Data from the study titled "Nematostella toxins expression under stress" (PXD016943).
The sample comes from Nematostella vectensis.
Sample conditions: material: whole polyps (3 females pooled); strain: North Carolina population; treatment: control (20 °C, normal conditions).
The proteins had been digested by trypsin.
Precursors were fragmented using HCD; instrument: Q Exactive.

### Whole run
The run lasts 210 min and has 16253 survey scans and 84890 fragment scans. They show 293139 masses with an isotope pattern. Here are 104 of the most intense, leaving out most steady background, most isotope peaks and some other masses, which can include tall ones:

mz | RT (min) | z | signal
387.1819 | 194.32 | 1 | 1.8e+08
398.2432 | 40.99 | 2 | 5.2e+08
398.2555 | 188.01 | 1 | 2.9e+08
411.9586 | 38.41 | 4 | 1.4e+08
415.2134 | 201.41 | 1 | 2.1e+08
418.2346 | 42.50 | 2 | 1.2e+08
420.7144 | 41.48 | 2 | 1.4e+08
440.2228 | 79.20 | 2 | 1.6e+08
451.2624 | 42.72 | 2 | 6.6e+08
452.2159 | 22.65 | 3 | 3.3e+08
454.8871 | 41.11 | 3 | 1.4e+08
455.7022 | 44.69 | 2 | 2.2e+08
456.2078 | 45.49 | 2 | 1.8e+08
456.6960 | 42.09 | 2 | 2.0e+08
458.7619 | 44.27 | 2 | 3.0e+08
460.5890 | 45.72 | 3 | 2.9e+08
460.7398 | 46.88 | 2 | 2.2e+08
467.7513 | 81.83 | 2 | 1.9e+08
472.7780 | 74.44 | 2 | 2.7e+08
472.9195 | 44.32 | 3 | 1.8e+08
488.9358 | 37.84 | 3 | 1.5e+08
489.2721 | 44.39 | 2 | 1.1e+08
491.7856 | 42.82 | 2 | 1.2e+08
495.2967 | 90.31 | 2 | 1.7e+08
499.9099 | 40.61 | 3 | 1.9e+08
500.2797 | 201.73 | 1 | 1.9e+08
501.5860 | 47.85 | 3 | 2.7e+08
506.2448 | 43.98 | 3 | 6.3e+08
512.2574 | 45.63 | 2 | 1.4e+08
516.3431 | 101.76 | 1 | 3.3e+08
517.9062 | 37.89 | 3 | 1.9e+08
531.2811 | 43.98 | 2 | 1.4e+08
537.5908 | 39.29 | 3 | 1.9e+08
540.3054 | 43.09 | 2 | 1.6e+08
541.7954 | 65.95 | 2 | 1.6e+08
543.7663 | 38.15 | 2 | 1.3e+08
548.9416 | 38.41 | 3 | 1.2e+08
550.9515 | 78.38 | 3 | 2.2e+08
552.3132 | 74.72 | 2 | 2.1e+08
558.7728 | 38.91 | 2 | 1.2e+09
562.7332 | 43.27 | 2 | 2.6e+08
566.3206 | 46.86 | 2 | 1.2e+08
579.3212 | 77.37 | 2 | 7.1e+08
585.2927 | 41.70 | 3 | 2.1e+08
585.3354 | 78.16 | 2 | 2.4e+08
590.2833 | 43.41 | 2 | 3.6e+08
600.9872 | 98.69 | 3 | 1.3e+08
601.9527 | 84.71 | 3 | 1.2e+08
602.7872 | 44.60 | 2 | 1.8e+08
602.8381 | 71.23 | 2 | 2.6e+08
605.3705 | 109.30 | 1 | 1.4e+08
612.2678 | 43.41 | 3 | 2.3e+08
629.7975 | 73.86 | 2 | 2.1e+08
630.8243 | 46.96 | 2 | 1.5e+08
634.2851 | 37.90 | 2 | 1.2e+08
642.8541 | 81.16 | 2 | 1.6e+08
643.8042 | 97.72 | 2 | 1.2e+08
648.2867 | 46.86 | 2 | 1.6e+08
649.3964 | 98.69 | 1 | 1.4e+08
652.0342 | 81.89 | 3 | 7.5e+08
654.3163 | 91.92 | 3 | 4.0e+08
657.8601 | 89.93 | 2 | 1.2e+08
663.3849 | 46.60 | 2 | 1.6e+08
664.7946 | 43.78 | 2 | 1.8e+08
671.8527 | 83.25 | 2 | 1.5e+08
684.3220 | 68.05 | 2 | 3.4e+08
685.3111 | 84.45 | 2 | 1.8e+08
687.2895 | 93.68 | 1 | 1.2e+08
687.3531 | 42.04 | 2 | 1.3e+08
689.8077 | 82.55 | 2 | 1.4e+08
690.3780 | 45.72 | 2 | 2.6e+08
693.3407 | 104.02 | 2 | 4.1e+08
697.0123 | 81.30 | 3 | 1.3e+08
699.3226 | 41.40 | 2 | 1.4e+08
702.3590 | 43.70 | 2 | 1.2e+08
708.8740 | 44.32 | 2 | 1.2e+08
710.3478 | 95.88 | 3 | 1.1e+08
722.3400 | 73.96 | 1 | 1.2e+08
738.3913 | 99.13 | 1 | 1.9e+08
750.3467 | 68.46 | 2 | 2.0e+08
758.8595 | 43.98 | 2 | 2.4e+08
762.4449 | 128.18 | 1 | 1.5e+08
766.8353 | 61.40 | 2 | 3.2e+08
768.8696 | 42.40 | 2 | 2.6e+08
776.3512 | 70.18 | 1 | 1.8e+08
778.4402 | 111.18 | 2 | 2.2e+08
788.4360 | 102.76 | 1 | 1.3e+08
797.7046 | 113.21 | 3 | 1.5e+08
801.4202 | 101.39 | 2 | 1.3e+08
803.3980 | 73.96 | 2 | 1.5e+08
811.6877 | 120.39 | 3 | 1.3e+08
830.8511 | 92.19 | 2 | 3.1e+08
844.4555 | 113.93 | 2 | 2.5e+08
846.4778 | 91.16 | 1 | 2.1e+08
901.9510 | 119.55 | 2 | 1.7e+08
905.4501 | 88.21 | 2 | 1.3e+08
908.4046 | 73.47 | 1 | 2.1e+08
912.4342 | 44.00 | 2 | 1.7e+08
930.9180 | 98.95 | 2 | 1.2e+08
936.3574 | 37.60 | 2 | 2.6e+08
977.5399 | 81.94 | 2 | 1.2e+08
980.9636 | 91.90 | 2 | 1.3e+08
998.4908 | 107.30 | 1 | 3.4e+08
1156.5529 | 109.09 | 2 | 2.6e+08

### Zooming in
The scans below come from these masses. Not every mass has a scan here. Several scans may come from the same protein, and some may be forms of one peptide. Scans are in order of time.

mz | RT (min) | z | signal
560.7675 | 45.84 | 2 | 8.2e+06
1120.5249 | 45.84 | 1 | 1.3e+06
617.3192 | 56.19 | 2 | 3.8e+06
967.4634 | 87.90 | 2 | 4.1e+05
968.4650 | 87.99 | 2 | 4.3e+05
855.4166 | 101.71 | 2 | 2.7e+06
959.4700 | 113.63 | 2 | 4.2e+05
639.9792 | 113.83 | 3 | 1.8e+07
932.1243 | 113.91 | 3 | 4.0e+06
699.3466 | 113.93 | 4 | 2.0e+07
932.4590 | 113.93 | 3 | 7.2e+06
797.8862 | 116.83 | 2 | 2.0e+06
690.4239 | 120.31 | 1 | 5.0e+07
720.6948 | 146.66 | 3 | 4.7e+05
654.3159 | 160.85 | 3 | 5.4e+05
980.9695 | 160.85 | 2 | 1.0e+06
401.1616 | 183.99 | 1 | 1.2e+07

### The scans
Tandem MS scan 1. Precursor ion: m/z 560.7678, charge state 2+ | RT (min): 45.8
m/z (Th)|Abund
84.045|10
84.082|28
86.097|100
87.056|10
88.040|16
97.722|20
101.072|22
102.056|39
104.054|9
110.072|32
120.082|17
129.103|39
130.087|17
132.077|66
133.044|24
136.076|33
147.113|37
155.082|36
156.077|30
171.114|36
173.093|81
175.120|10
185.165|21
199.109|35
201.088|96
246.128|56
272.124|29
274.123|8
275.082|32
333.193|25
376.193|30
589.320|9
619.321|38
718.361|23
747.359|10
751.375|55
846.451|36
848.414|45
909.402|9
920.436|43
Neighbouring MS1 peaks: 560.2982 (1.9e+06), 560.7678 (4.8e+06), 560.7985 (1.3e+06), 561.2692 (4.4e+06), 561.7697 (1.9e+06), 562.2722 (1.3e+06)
Interpretation: AEAMEAELEK
Confidence in the match: secure, 99%
From: Tropomyosin (NEMVEDRAFT_v1g237239, Q6S5G5)
Peak labels:
  147.113 y1
  589.320 y5
  718.361 y6
  920.436 y8
  201.088 b2
  272.124 b3
  129.103 y1-H2O
  130.087 y1-NH3
  173.093 a2
  84.045 immonium E-H2O
  84.082 immonium K-NH3
  86.097 immonium L/I
  102.056 immonium E
  104.054 immonium M

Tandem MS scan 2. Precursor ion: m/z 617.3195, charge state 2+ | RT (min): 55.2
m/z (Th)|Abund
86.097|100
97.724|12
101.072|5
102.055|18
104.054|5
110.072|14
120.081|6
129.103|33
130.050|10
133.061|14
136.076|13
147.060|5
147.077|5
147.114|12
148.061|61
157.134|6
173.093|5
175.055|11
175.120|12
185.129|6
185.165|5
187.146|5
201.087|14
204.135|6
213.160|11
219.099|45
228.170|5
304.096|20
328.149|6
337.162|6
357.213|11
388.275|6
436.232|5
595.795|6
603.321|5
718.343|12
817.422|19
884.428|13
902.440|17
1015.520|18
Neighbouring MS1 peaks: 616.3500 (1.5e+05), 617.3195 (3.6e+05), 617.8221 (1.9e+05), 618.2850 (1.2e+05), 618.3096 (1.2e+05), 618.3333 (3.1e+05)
Interpretation: VKEELDSTLAE
Confidence in the match: secure, 99%
From: Tropomyosin (NEMVEDRAFT_v1g237239, Q6S5G5)
Peak labels:
  148.061 y1
  219.099 y2
  228.170 b2
  357.213 b3
  902.440 b8
  1015.520 b9
  130.050 y1-H2O
  201.087 y2-H2O
  884.428 b8-H2O
  157.134 int. LA-CO
  185.129 int. LA
  86.097 immonium L/I
  102.055 immonium E

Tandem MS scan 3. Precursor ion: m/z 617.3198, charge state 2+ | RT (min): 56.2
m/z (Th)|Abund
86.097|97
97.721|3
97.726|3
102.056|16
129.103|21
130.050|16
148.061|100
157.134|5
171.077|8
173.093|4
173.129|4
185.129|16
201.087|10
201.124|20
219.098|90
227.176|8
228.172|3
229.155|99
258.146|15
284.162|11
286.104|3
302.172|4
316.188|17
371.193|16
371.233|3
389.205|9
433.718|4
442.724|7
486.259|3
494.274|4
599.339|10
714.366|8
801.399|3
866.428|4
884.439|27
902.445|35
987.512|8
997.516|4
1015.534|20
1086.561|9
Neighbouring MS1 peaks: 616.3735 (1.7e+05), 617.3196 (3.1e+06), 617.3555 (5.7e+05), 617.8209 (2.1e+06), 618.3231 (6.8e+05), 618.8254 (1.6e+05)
Same precursor as scan 2. Recurring here: that scan's b2, b8, b9, y1 and y2.
Interpretation: VKEELDSTLAE
Confidence in the match: secure, 99%
From: Tropomyosin (NEMVEDRAFT_v1g237239, Q6S5G5)
Peak labels:
  148.061 y1
  219.098 y2
  228.172 b2
  486.259 b4
  599.339 b5
  714.366 b6
  801.399 b7
  902.445 b8
  1015.534 b9
  1086.561 b10
  130.050 y1-H2O
  201.087 y2-H2O
  884.439 b8-H2O
  442.724 b8-H2O++
  997.516 b9-H2O
  157.134 int. LA-CO
  185.129 int. LA
  258.146 int. KE
  284.162 int. STL-H2O
  302.172 int. STL
  86.097 immonium L/I
  102.056 immonium E

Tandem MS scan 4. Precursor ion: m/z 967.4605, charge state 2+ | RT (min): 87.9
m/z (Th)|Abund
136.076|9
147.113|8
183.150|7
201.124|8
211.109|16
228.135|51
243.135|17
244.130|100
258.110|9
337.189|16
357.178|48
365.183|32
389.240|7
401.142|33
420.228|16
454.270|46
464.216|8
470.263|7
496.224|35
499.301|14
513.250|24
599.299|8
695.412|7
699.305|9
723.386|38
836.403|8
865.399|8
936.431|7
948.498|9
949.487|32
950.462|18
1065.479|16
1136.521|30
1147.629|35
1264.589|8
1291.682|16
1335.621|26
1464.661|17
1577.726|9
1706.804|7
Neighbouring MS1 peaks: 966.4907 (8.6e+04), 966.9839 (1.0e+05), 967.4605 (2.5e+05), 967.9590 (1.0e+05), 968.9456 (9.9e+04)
Interpretation: VQELEAQAEAM[+15.9949]EAELEK
Confidence in the match: secure, 99%
From: Tropomyosin (NEMVEDRAFT_v1g237239, Q6S5G5)
Peak labels:
  147.113 y1
  389.240 y3
  865.399 y7
  936.431 y8
  1065.479 y9
  1136.521 y10
  1264.589 y11
  1335.621 y12
  1464.661 y13
  1577.726 y14
  1706.804 y15
  228.135 b2
  357.178 b3
  470.263 b4
  599.299 b5
  211.109 b2-NH3

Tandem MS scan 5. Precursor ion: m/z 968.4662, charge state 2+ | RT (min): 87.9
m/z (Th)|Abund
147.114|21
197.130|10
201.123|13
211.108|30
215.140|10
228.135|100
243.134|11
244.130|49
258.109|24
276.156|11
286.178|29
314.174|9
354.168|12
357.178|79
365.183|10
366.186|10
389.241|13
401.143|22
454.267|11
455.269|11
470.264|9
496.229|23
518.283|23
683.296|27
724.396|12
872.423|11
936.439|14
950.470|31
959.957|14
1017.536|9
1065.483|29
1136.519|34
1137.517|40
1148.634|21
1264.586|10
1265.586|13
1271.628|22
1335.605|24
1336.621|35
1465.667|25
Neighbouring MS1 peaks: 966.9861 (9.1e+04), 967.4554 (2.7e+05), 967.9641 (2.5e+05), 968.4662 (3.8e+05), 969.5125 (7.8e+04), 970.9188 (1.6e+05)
Interpretation: VQELEAQAEAM[+15.9949]EAELEK as its M+2 isotope
Confidence in the match: secure, 99%
From: Tropomyosin (NEMVEDRAFT_v1g237239, Q6S5G5)
Peak labels:
  147.114 y1
  276.156 y2
  389.241 y3
  518.283 y4
  936.439 y8
  1065.483 y9
  1136.519 y10
  1264.586 y11
  1335.605 y12
  228.135 b2
  357.178 b3
  470.264 b4
  211.108 b2-NH3
  215.140 int. EL-CO
  243.134 int. EL
  258.109 int. QE
  314.174 int. LEA
  1137.517 y10 isotope
  1265.586 y11 isotope

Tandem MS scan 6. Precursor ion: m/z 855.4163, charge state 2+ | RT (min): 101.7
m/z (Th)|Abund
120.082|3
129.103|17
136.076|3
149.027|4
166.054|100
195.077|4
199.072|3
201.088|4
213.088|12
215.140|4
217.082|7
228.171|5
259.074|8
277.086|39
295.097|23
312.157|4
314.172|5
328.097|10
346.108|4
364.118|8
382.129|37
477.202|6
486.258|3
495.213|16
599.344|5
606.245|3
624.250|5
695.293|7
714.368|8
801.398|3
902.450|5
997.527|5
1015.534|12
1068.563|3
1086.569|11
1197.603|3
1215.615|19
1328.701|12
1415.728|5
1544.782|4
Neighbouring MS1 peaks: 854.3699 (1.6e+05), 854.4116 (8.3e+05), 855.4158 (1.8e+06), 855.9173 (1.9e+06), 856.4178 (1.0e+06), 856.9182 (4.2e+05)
Relative to scan 3, this peptide measures about 476.19 Da heavier. Shared peaks include that scan's b2, b4, b5, b6, b7, b8, b9 and b10. Shifted by that mass: that scan's y2 to 695.293 (y6 here).
Interpretation: VKEELDSTLAELSEM[+15.9949]
Confidence in the match: secure, 98%
From: Tropomyosin (NEMVEDRAFT_v1g237239, Q6S5G5)
Peak labels:
  166.054 y1
  295.097 y2
  382.129 y3
  495.213 y4
  695.293 y6
  228.171 b2
  486.258 b4
  599.344 b5
  714.368 b6
  801.398 b7
  902.450 b8
  1015.534 b9
  1086.569 b10
  1215.615 b11
  1328.701 b12
  1415.728 b13
  1544.782 b14
  277.086 y2-H2O
  364.118 y3-H2O
  477.202 y4-H2O
  606.245 y5-H2O
  997.527 b9-H2O
  1068.563 b10-H2O
  1197.603 b11-H2O
  199.072 int. SE-H2O
  201.088 int. AE
  215.140 int. TL
  217.082 int. SE
  314.172 int. LAE

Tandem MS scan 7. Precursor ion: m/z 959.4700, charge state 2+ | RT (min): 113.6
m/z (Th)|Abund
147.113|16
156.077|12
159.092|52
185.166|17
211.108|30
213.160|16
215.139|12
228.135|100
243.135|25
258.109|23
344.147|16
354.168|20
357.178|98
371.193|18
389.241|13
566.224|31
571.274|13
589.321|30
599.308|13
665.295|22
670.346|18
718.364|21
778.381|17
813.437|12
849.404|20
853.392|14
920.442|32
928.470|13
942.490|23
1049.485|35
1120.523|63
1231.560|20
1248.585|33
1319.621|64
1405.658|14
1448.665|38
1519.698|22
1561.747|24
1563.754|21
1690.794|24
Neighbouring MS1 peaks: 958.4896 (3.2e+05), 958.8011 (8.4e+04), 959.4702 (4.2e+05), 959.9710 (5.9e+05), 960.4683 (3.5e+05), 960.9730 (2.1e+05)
Compared with scan 4, this peptide measures about 15.98 Da lighter. The peaks in common include that scan's b2, b3, b5, y1 and y3. Moved by the same mass: scan 4's y7 to 849.404, y8 to 920.442, y9 to 1049.485, y10 to 1120.523, y11 to 1248.585.
Interpretation: VQELEAQAEAMEAELEK
Confidence in the match: secure, 99%
From: Tropomyosin (NEMVEDRAFT_v1g237239, Q6S5G5)
Peak labels:
  147.113 y1
  389.241 y3
  589.321 y5
  718.364 y6
  849.404 y7
  920.442 y8
  1049.485 y9
  1120.523 y10
  1248.585 y11
  1319.621 y12
  1448.665 y13
  1561.747 y14
  1690.794 y15
  228.135 b2
  357.178 b3
  599.308 b5
  670.346 b6
  1231.560 y11-NH3
  211.108 b2-NH3
  215.139 int. EL-CO
  243.135 int. EL
  258.109 int. QE
  371.193 int. QEL

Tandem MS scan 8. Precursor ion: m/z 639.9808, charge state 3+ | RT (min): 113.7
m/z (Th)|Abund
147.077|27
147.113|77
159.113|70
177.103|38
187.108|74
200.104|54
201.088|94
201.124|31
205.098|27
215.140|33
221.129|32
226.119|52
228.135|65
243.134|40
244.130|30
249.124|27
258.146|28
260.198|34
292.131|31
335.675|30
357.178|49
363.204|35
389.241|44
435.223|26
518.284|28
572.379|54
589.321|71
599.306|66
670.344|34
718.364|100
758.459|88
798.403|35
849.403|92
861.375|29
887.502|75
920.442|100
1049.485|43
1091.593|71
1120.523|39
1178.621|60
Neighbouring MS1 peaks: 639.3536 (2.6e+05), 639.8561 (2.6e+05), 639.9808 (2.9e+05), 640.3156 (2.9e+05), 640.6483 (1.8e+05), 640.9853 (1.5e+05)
The same neutral mass as scan 7, in a different charge state and at about the same time. The peaks in common include scan 7's y1, y3, y5, y6, y7, y8, y9 and y10.
Interpretation: VQELEAQAEAMEAELEK
Confidence in the match: secure, 99%
From: Tropomyosin (NEMVEDRAFT_v1g237239, Q6S5G5)
Peak labels:
  147.113 y1
  389.241 y3
  518.284 y4
  589.321 y5
  718.364 y6
  849.403 y7
  920.442 y8
  1049.485 y9
  1120.523 y10
  228.135 b2
  357.178 b3
  599.306 b5
  670.344 b6
  798.403 b7
  258.146 y2-H2O
  200.104 int. AQ
  201.088 int. EA
  215.140 int. EL-CO
  243.134 int. EL
Apparently also in the isolation window: VSGFEWAQIIK/2 at m/z 639.35, with b2 187.108, b3 244.130, y2 260.198, y5 572.379, y6 758.459, y7 887.502, y9 1091.593, y10 1178.621

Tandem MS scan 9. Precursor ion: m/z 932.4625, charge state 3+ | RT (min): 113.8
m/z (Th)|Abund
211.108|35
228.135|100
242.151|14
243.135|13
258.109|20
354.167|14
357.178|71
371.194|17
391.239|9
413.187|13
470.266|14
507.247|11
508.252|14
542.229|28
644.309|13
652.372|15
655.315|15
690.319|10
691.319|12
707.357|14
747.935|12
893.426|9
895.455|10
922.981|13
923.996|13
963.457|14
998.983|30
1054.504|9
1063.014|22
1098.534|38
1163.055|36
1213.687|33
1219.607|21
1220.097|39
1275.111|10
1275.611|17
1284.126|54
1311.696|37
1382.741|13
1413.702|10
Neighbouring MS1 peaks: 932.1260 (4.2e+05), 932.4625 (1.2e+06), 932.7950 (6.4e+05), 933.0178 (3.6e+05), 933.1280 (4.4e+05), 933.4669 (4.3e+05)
Interpretation: VQELEAQAEAMEAELEKAKEQYEK as its M+1 isotope
Confidence in the match: probable, 90%
From: Tropomyosin (NEMVEDRAFT_v1g237239, Q6S5G5)
Peak labels:
  895.455 y7
  963.457 y16++
  998.983 y17++
  1063.014 y18++
  1098.534 y19++
  1163.055 y20++
  1219.607 y21++
  1284.126 y22++
  228.135 b2
  357.178 b3
  470.266 b4
  1054.504 y18-NH3++
  1275.111 y22-H2O++
  1275.611 y22-NH3++
  211.108 b2-NH3
  243.135 int. EL
  258.109 int. QE
  371.194 int. QEL

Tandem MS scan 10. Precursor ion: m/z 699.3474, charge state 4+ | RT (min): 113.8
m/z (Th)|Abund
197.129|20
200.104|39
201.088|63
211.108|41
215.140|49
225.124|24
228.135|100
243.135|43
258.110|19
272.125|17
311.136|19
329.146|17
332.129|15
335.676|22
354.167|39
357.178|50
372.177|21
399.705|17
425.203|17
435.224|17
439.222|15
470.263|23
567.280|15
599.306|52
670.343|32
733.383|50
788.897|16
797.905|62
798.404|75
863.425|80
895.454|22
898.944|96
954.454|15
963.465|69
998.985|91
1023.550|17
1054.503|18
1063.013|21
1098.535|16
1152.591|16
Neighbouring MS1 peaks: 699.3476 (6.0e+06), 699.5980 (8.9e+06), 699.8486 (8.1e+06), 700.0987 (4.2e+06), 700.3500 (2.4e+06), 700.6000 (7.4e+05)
Compared with scan 7, the neutral mass is about 876.44 Da heavier. The peaks in common include scan 7's b2, b3, b5 and b6. Moved by the same mass: scan 7's y1 to 1023.550 (y8 here).
Interpretation: VQELEAQAEAMEAELEKAKEQYEK
Confidence in the match: secure, 99%
From: Tropomyosin (NEMVEDRAFT_v1g237239, Q6S5G5)
Peak labels:
  439.222 y3
  567.280 y4
  895.454 y7
  1023.550 y8
  1152.591 y9
  733.383 y12++
  797.905 y13++
  863.425 y14++
  898.944 y15++
  963.465 y16++
  998.985 y17++
  1063.013 y18++
  1098.535 y19++
  228.135 b2
  357.178 b3
  470.263 b4
  599.306 b5
  670.343 b6
  798.404 b7
  788.897 y13-H2O++
  954.454 y16-H2O++
  1054.503 y18-NH3++
  211.108 b2-NH3
  200.104 int. AQ
  201.088 int. EA
  215.140 int. EL-CO
  225.124 int. EL-H2O
  243.135 int. EL
  258.110 int. QE
  272.125 int. AEA
  311.136 int. EAQ-H2O
  329.146 int. EAQ
  332.129 int. EAM
  354.167 int. ELE-H2O
  372.177 int. ELE

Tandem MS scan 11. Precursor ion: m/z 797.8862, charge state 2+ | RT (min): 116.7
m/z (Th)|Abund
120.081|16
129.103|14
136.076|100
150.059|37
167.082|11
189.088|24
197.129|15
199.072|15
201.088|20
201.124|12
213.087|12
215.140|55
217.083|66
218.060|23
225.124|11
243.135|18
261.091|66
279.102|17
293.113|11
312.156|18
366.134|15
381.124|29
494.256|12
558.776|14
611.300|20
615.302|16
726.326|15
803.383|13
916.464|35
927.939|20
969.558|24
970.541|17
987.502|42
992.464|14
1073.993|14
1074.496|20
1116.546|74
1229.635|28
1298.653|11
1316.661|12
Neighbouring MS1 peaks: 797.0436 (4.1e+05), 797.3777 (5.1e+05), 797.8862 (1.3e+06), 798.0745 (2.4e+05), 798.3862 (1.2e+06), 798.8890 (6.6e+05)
Interpretation: KEELDSTLAELSEM
Confidence in the match: secure, 99%
From: Tropomyosin (NEMVEDRAFT_v1g237239, Q6S5G5)
Peak labels:
  150.059 y1
  279.102 y2
  366.134 y3
  615.302 b5
  803.383 b7
  916.464 b8
  987.502 b9
  494.256 b9++
  1116.546 b10
  558.776 b10++
  1229.635 b11
  1316.661 b12
  261.091 y2-H2O
  1298.653 b12-H2O

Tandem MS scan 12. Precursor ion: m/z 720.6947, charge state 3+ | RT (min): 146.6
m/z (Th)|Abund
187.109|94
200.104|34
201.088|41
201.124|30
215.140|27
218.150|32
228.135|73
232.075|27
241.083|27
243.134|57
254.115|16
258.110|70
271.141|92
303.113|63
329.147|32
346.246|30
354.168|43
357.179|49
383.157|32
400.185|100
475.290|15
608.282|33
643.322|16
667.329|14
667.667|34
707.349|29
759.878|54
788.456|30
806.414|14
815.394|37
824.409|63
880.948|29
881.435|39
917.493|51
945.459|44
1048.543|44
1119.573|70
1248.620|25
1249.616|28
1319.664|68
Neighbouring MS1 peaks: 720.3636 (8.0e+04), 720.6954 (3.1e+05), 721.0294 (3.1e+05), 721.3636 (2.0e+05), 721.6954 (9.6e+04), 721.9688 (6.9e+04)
Interpretation: [+43.0058]-VQELEAQAEAMEAELEKAK
Confidence in the match: uncertain, 50%
From: Tropomyosin (NEMVEDRAFT_v1g237239, Q6S5G5), if the peptide is right
Peak labels:
  218.150 y2
  346.246 y3
  475.290 y4
  788.456 y7
  917.493 y8
  1048.543 y9
  1119.573 y10
  1248.620 y11
  1319.664 y12
  759.878 y14++
  824.409 y15++
  880.948 y16++
  945.459 y17++
  271.141 b2
  400.185 b3
  201.124 y2-NH3
  815.394 y15-H2O++
  254.115 b2-NH3
  383.157 b3-NH3
  200.104 int. AQ
  201.088 int. EA
  215.140 int. EL-CO
  243.134 int. EL
  258.110 int. QE
  329.147 int. EAQ
  1249.616 y11 isotope

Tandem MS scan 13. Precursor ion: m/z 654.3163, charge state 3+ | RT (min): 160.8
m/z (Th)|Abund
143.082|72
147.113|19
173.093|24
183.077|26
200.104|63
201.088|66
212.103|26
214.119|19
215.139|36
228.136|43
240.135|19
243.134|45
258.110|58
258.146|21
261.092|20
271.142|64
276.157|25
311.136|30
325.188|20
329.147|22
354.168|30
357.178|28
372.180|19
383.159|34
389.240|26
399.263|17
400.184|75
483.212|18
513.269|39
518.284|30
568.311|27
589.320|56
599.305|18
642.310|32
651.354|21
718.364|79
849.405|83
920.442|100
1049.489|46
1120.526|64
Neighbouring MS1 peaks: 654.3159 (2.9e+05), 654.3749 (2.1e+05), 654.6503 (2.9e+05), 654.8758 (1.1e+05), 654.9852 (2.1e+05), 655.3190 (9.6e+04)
Compared with scan 7, this peptide measures about 43.00 Da heavier. Shared peaks include scan 7's y1, y3, y5, y6, y7, y8, y9 and y10. Moved by the same mass: that scan's b2 to 271.142, b3 to 400.184, b5 to 642.310.
Interpretation: [+43.0058]-VQELEAQAEAMEAELEK
Confidence in the match: probable, 85%
From: Tropomyosin (NEMVEDRAFT_v1g237239, Q6S5G5)
Peak labels:
  147.113 y1
  276.157 y2
  389.240 y3
  518.284 y4
  589.320 y5
  718.364 y6
  849.405 y7
  920.442 y8
  1049.489 y9
  1120.526 y10
  143.082 b1
  271.142 b2
  400.184 b3
  513.269 b4
  642.310 b5
  258.146 y2-H2O
  383.159 b3-NH3
  173.093 int. EA-CO
  183.077 int. EA-H2O
  200.104 int. AQ
  201.088 int. EA
  215.139 int. EL-CO
  243.134 int. EL
  258.110 int. QE
  261.092 int. ME
  311.136 int. EAQ-H2O
  329.147 int. EAQ
  354.168 int. ELE-H2O
  372.180 int. ELE

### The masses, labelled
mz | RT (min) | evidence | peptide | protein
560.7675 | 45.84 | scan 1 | AEAMEAELEK | Tropomyosin (Q6S5G5)
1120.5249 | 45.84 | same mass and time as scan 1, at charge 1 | AEAMEAELEK | Tropomyosin (Q6S5G5)
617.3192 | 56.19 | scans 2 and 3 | VKEELDSTLAE | Tropomyosin (Q6S5G5)
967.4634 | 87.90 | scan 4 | VQELEAQAEAM[+15.9949]EAELEK | Tropomyosin (Q6S5G5)
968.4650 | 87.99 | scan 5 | VQELEAQAEAM[+15.9949]EAELEK as its M+2 isotope | Tropomyosin (Q6S5G5)
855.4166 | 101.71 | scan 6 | VKEELDSTLAELSEM[+15.9949] | Tropomyosin (Q6S5G5)
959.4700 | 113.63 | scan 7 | VQELEAQAEAMEAELEK | Tropomyosin (Q6S5G5)
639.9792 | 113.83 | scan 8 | VQELEAQAEAMEAELEK | Tropomyosin (Q6S5G5)
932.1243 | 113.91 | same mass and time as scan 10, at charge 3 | VQELEAQAEAMEAELEKAKEQYEK | Tropomyosin (Q6S5G5)
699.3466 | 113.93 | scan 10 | VQELEAQAEAMEAELEKAKEQYEK | Tropomyosin (Q6S5G5)
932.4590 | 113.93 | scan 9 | VQELEAQAEAMEAELEKAKEQYEK as its M+1 isotope | Tropomyosin (Q6S5G5)
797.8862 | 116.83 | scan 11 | KEELDSTLAELSEM | Tropomyosin (Q6S5G5)
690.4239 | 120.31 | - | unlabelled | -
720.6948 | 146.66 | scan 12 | [+43.0058]-VQELEAQAEAMEAELEKAK (uncertain) | Tropomyosin (Q6S5G5), if the peptide is right
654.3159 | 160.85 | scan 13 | [+43.0058]-VQELEAQAEAMEAELEK | Tropomyosin (Q6S5G5)
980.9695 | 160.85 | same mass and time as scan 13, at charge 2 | [+43.0058]-VQELEAQAEAMEAELEK | Tropomyosin (Q6S5G5)
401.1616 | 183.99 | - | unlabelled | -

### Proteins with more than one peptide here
- Scans 1, 2, 3, 4, 5, 6, 7, 8, 9, 10, 11 and 13: 6 peptides of Tropomyosin (NEMVEDRAFT_v1g237239, Q6S5G5). These scans cover residues 204-242 of its 242 residues. Scan 12 may belong here too.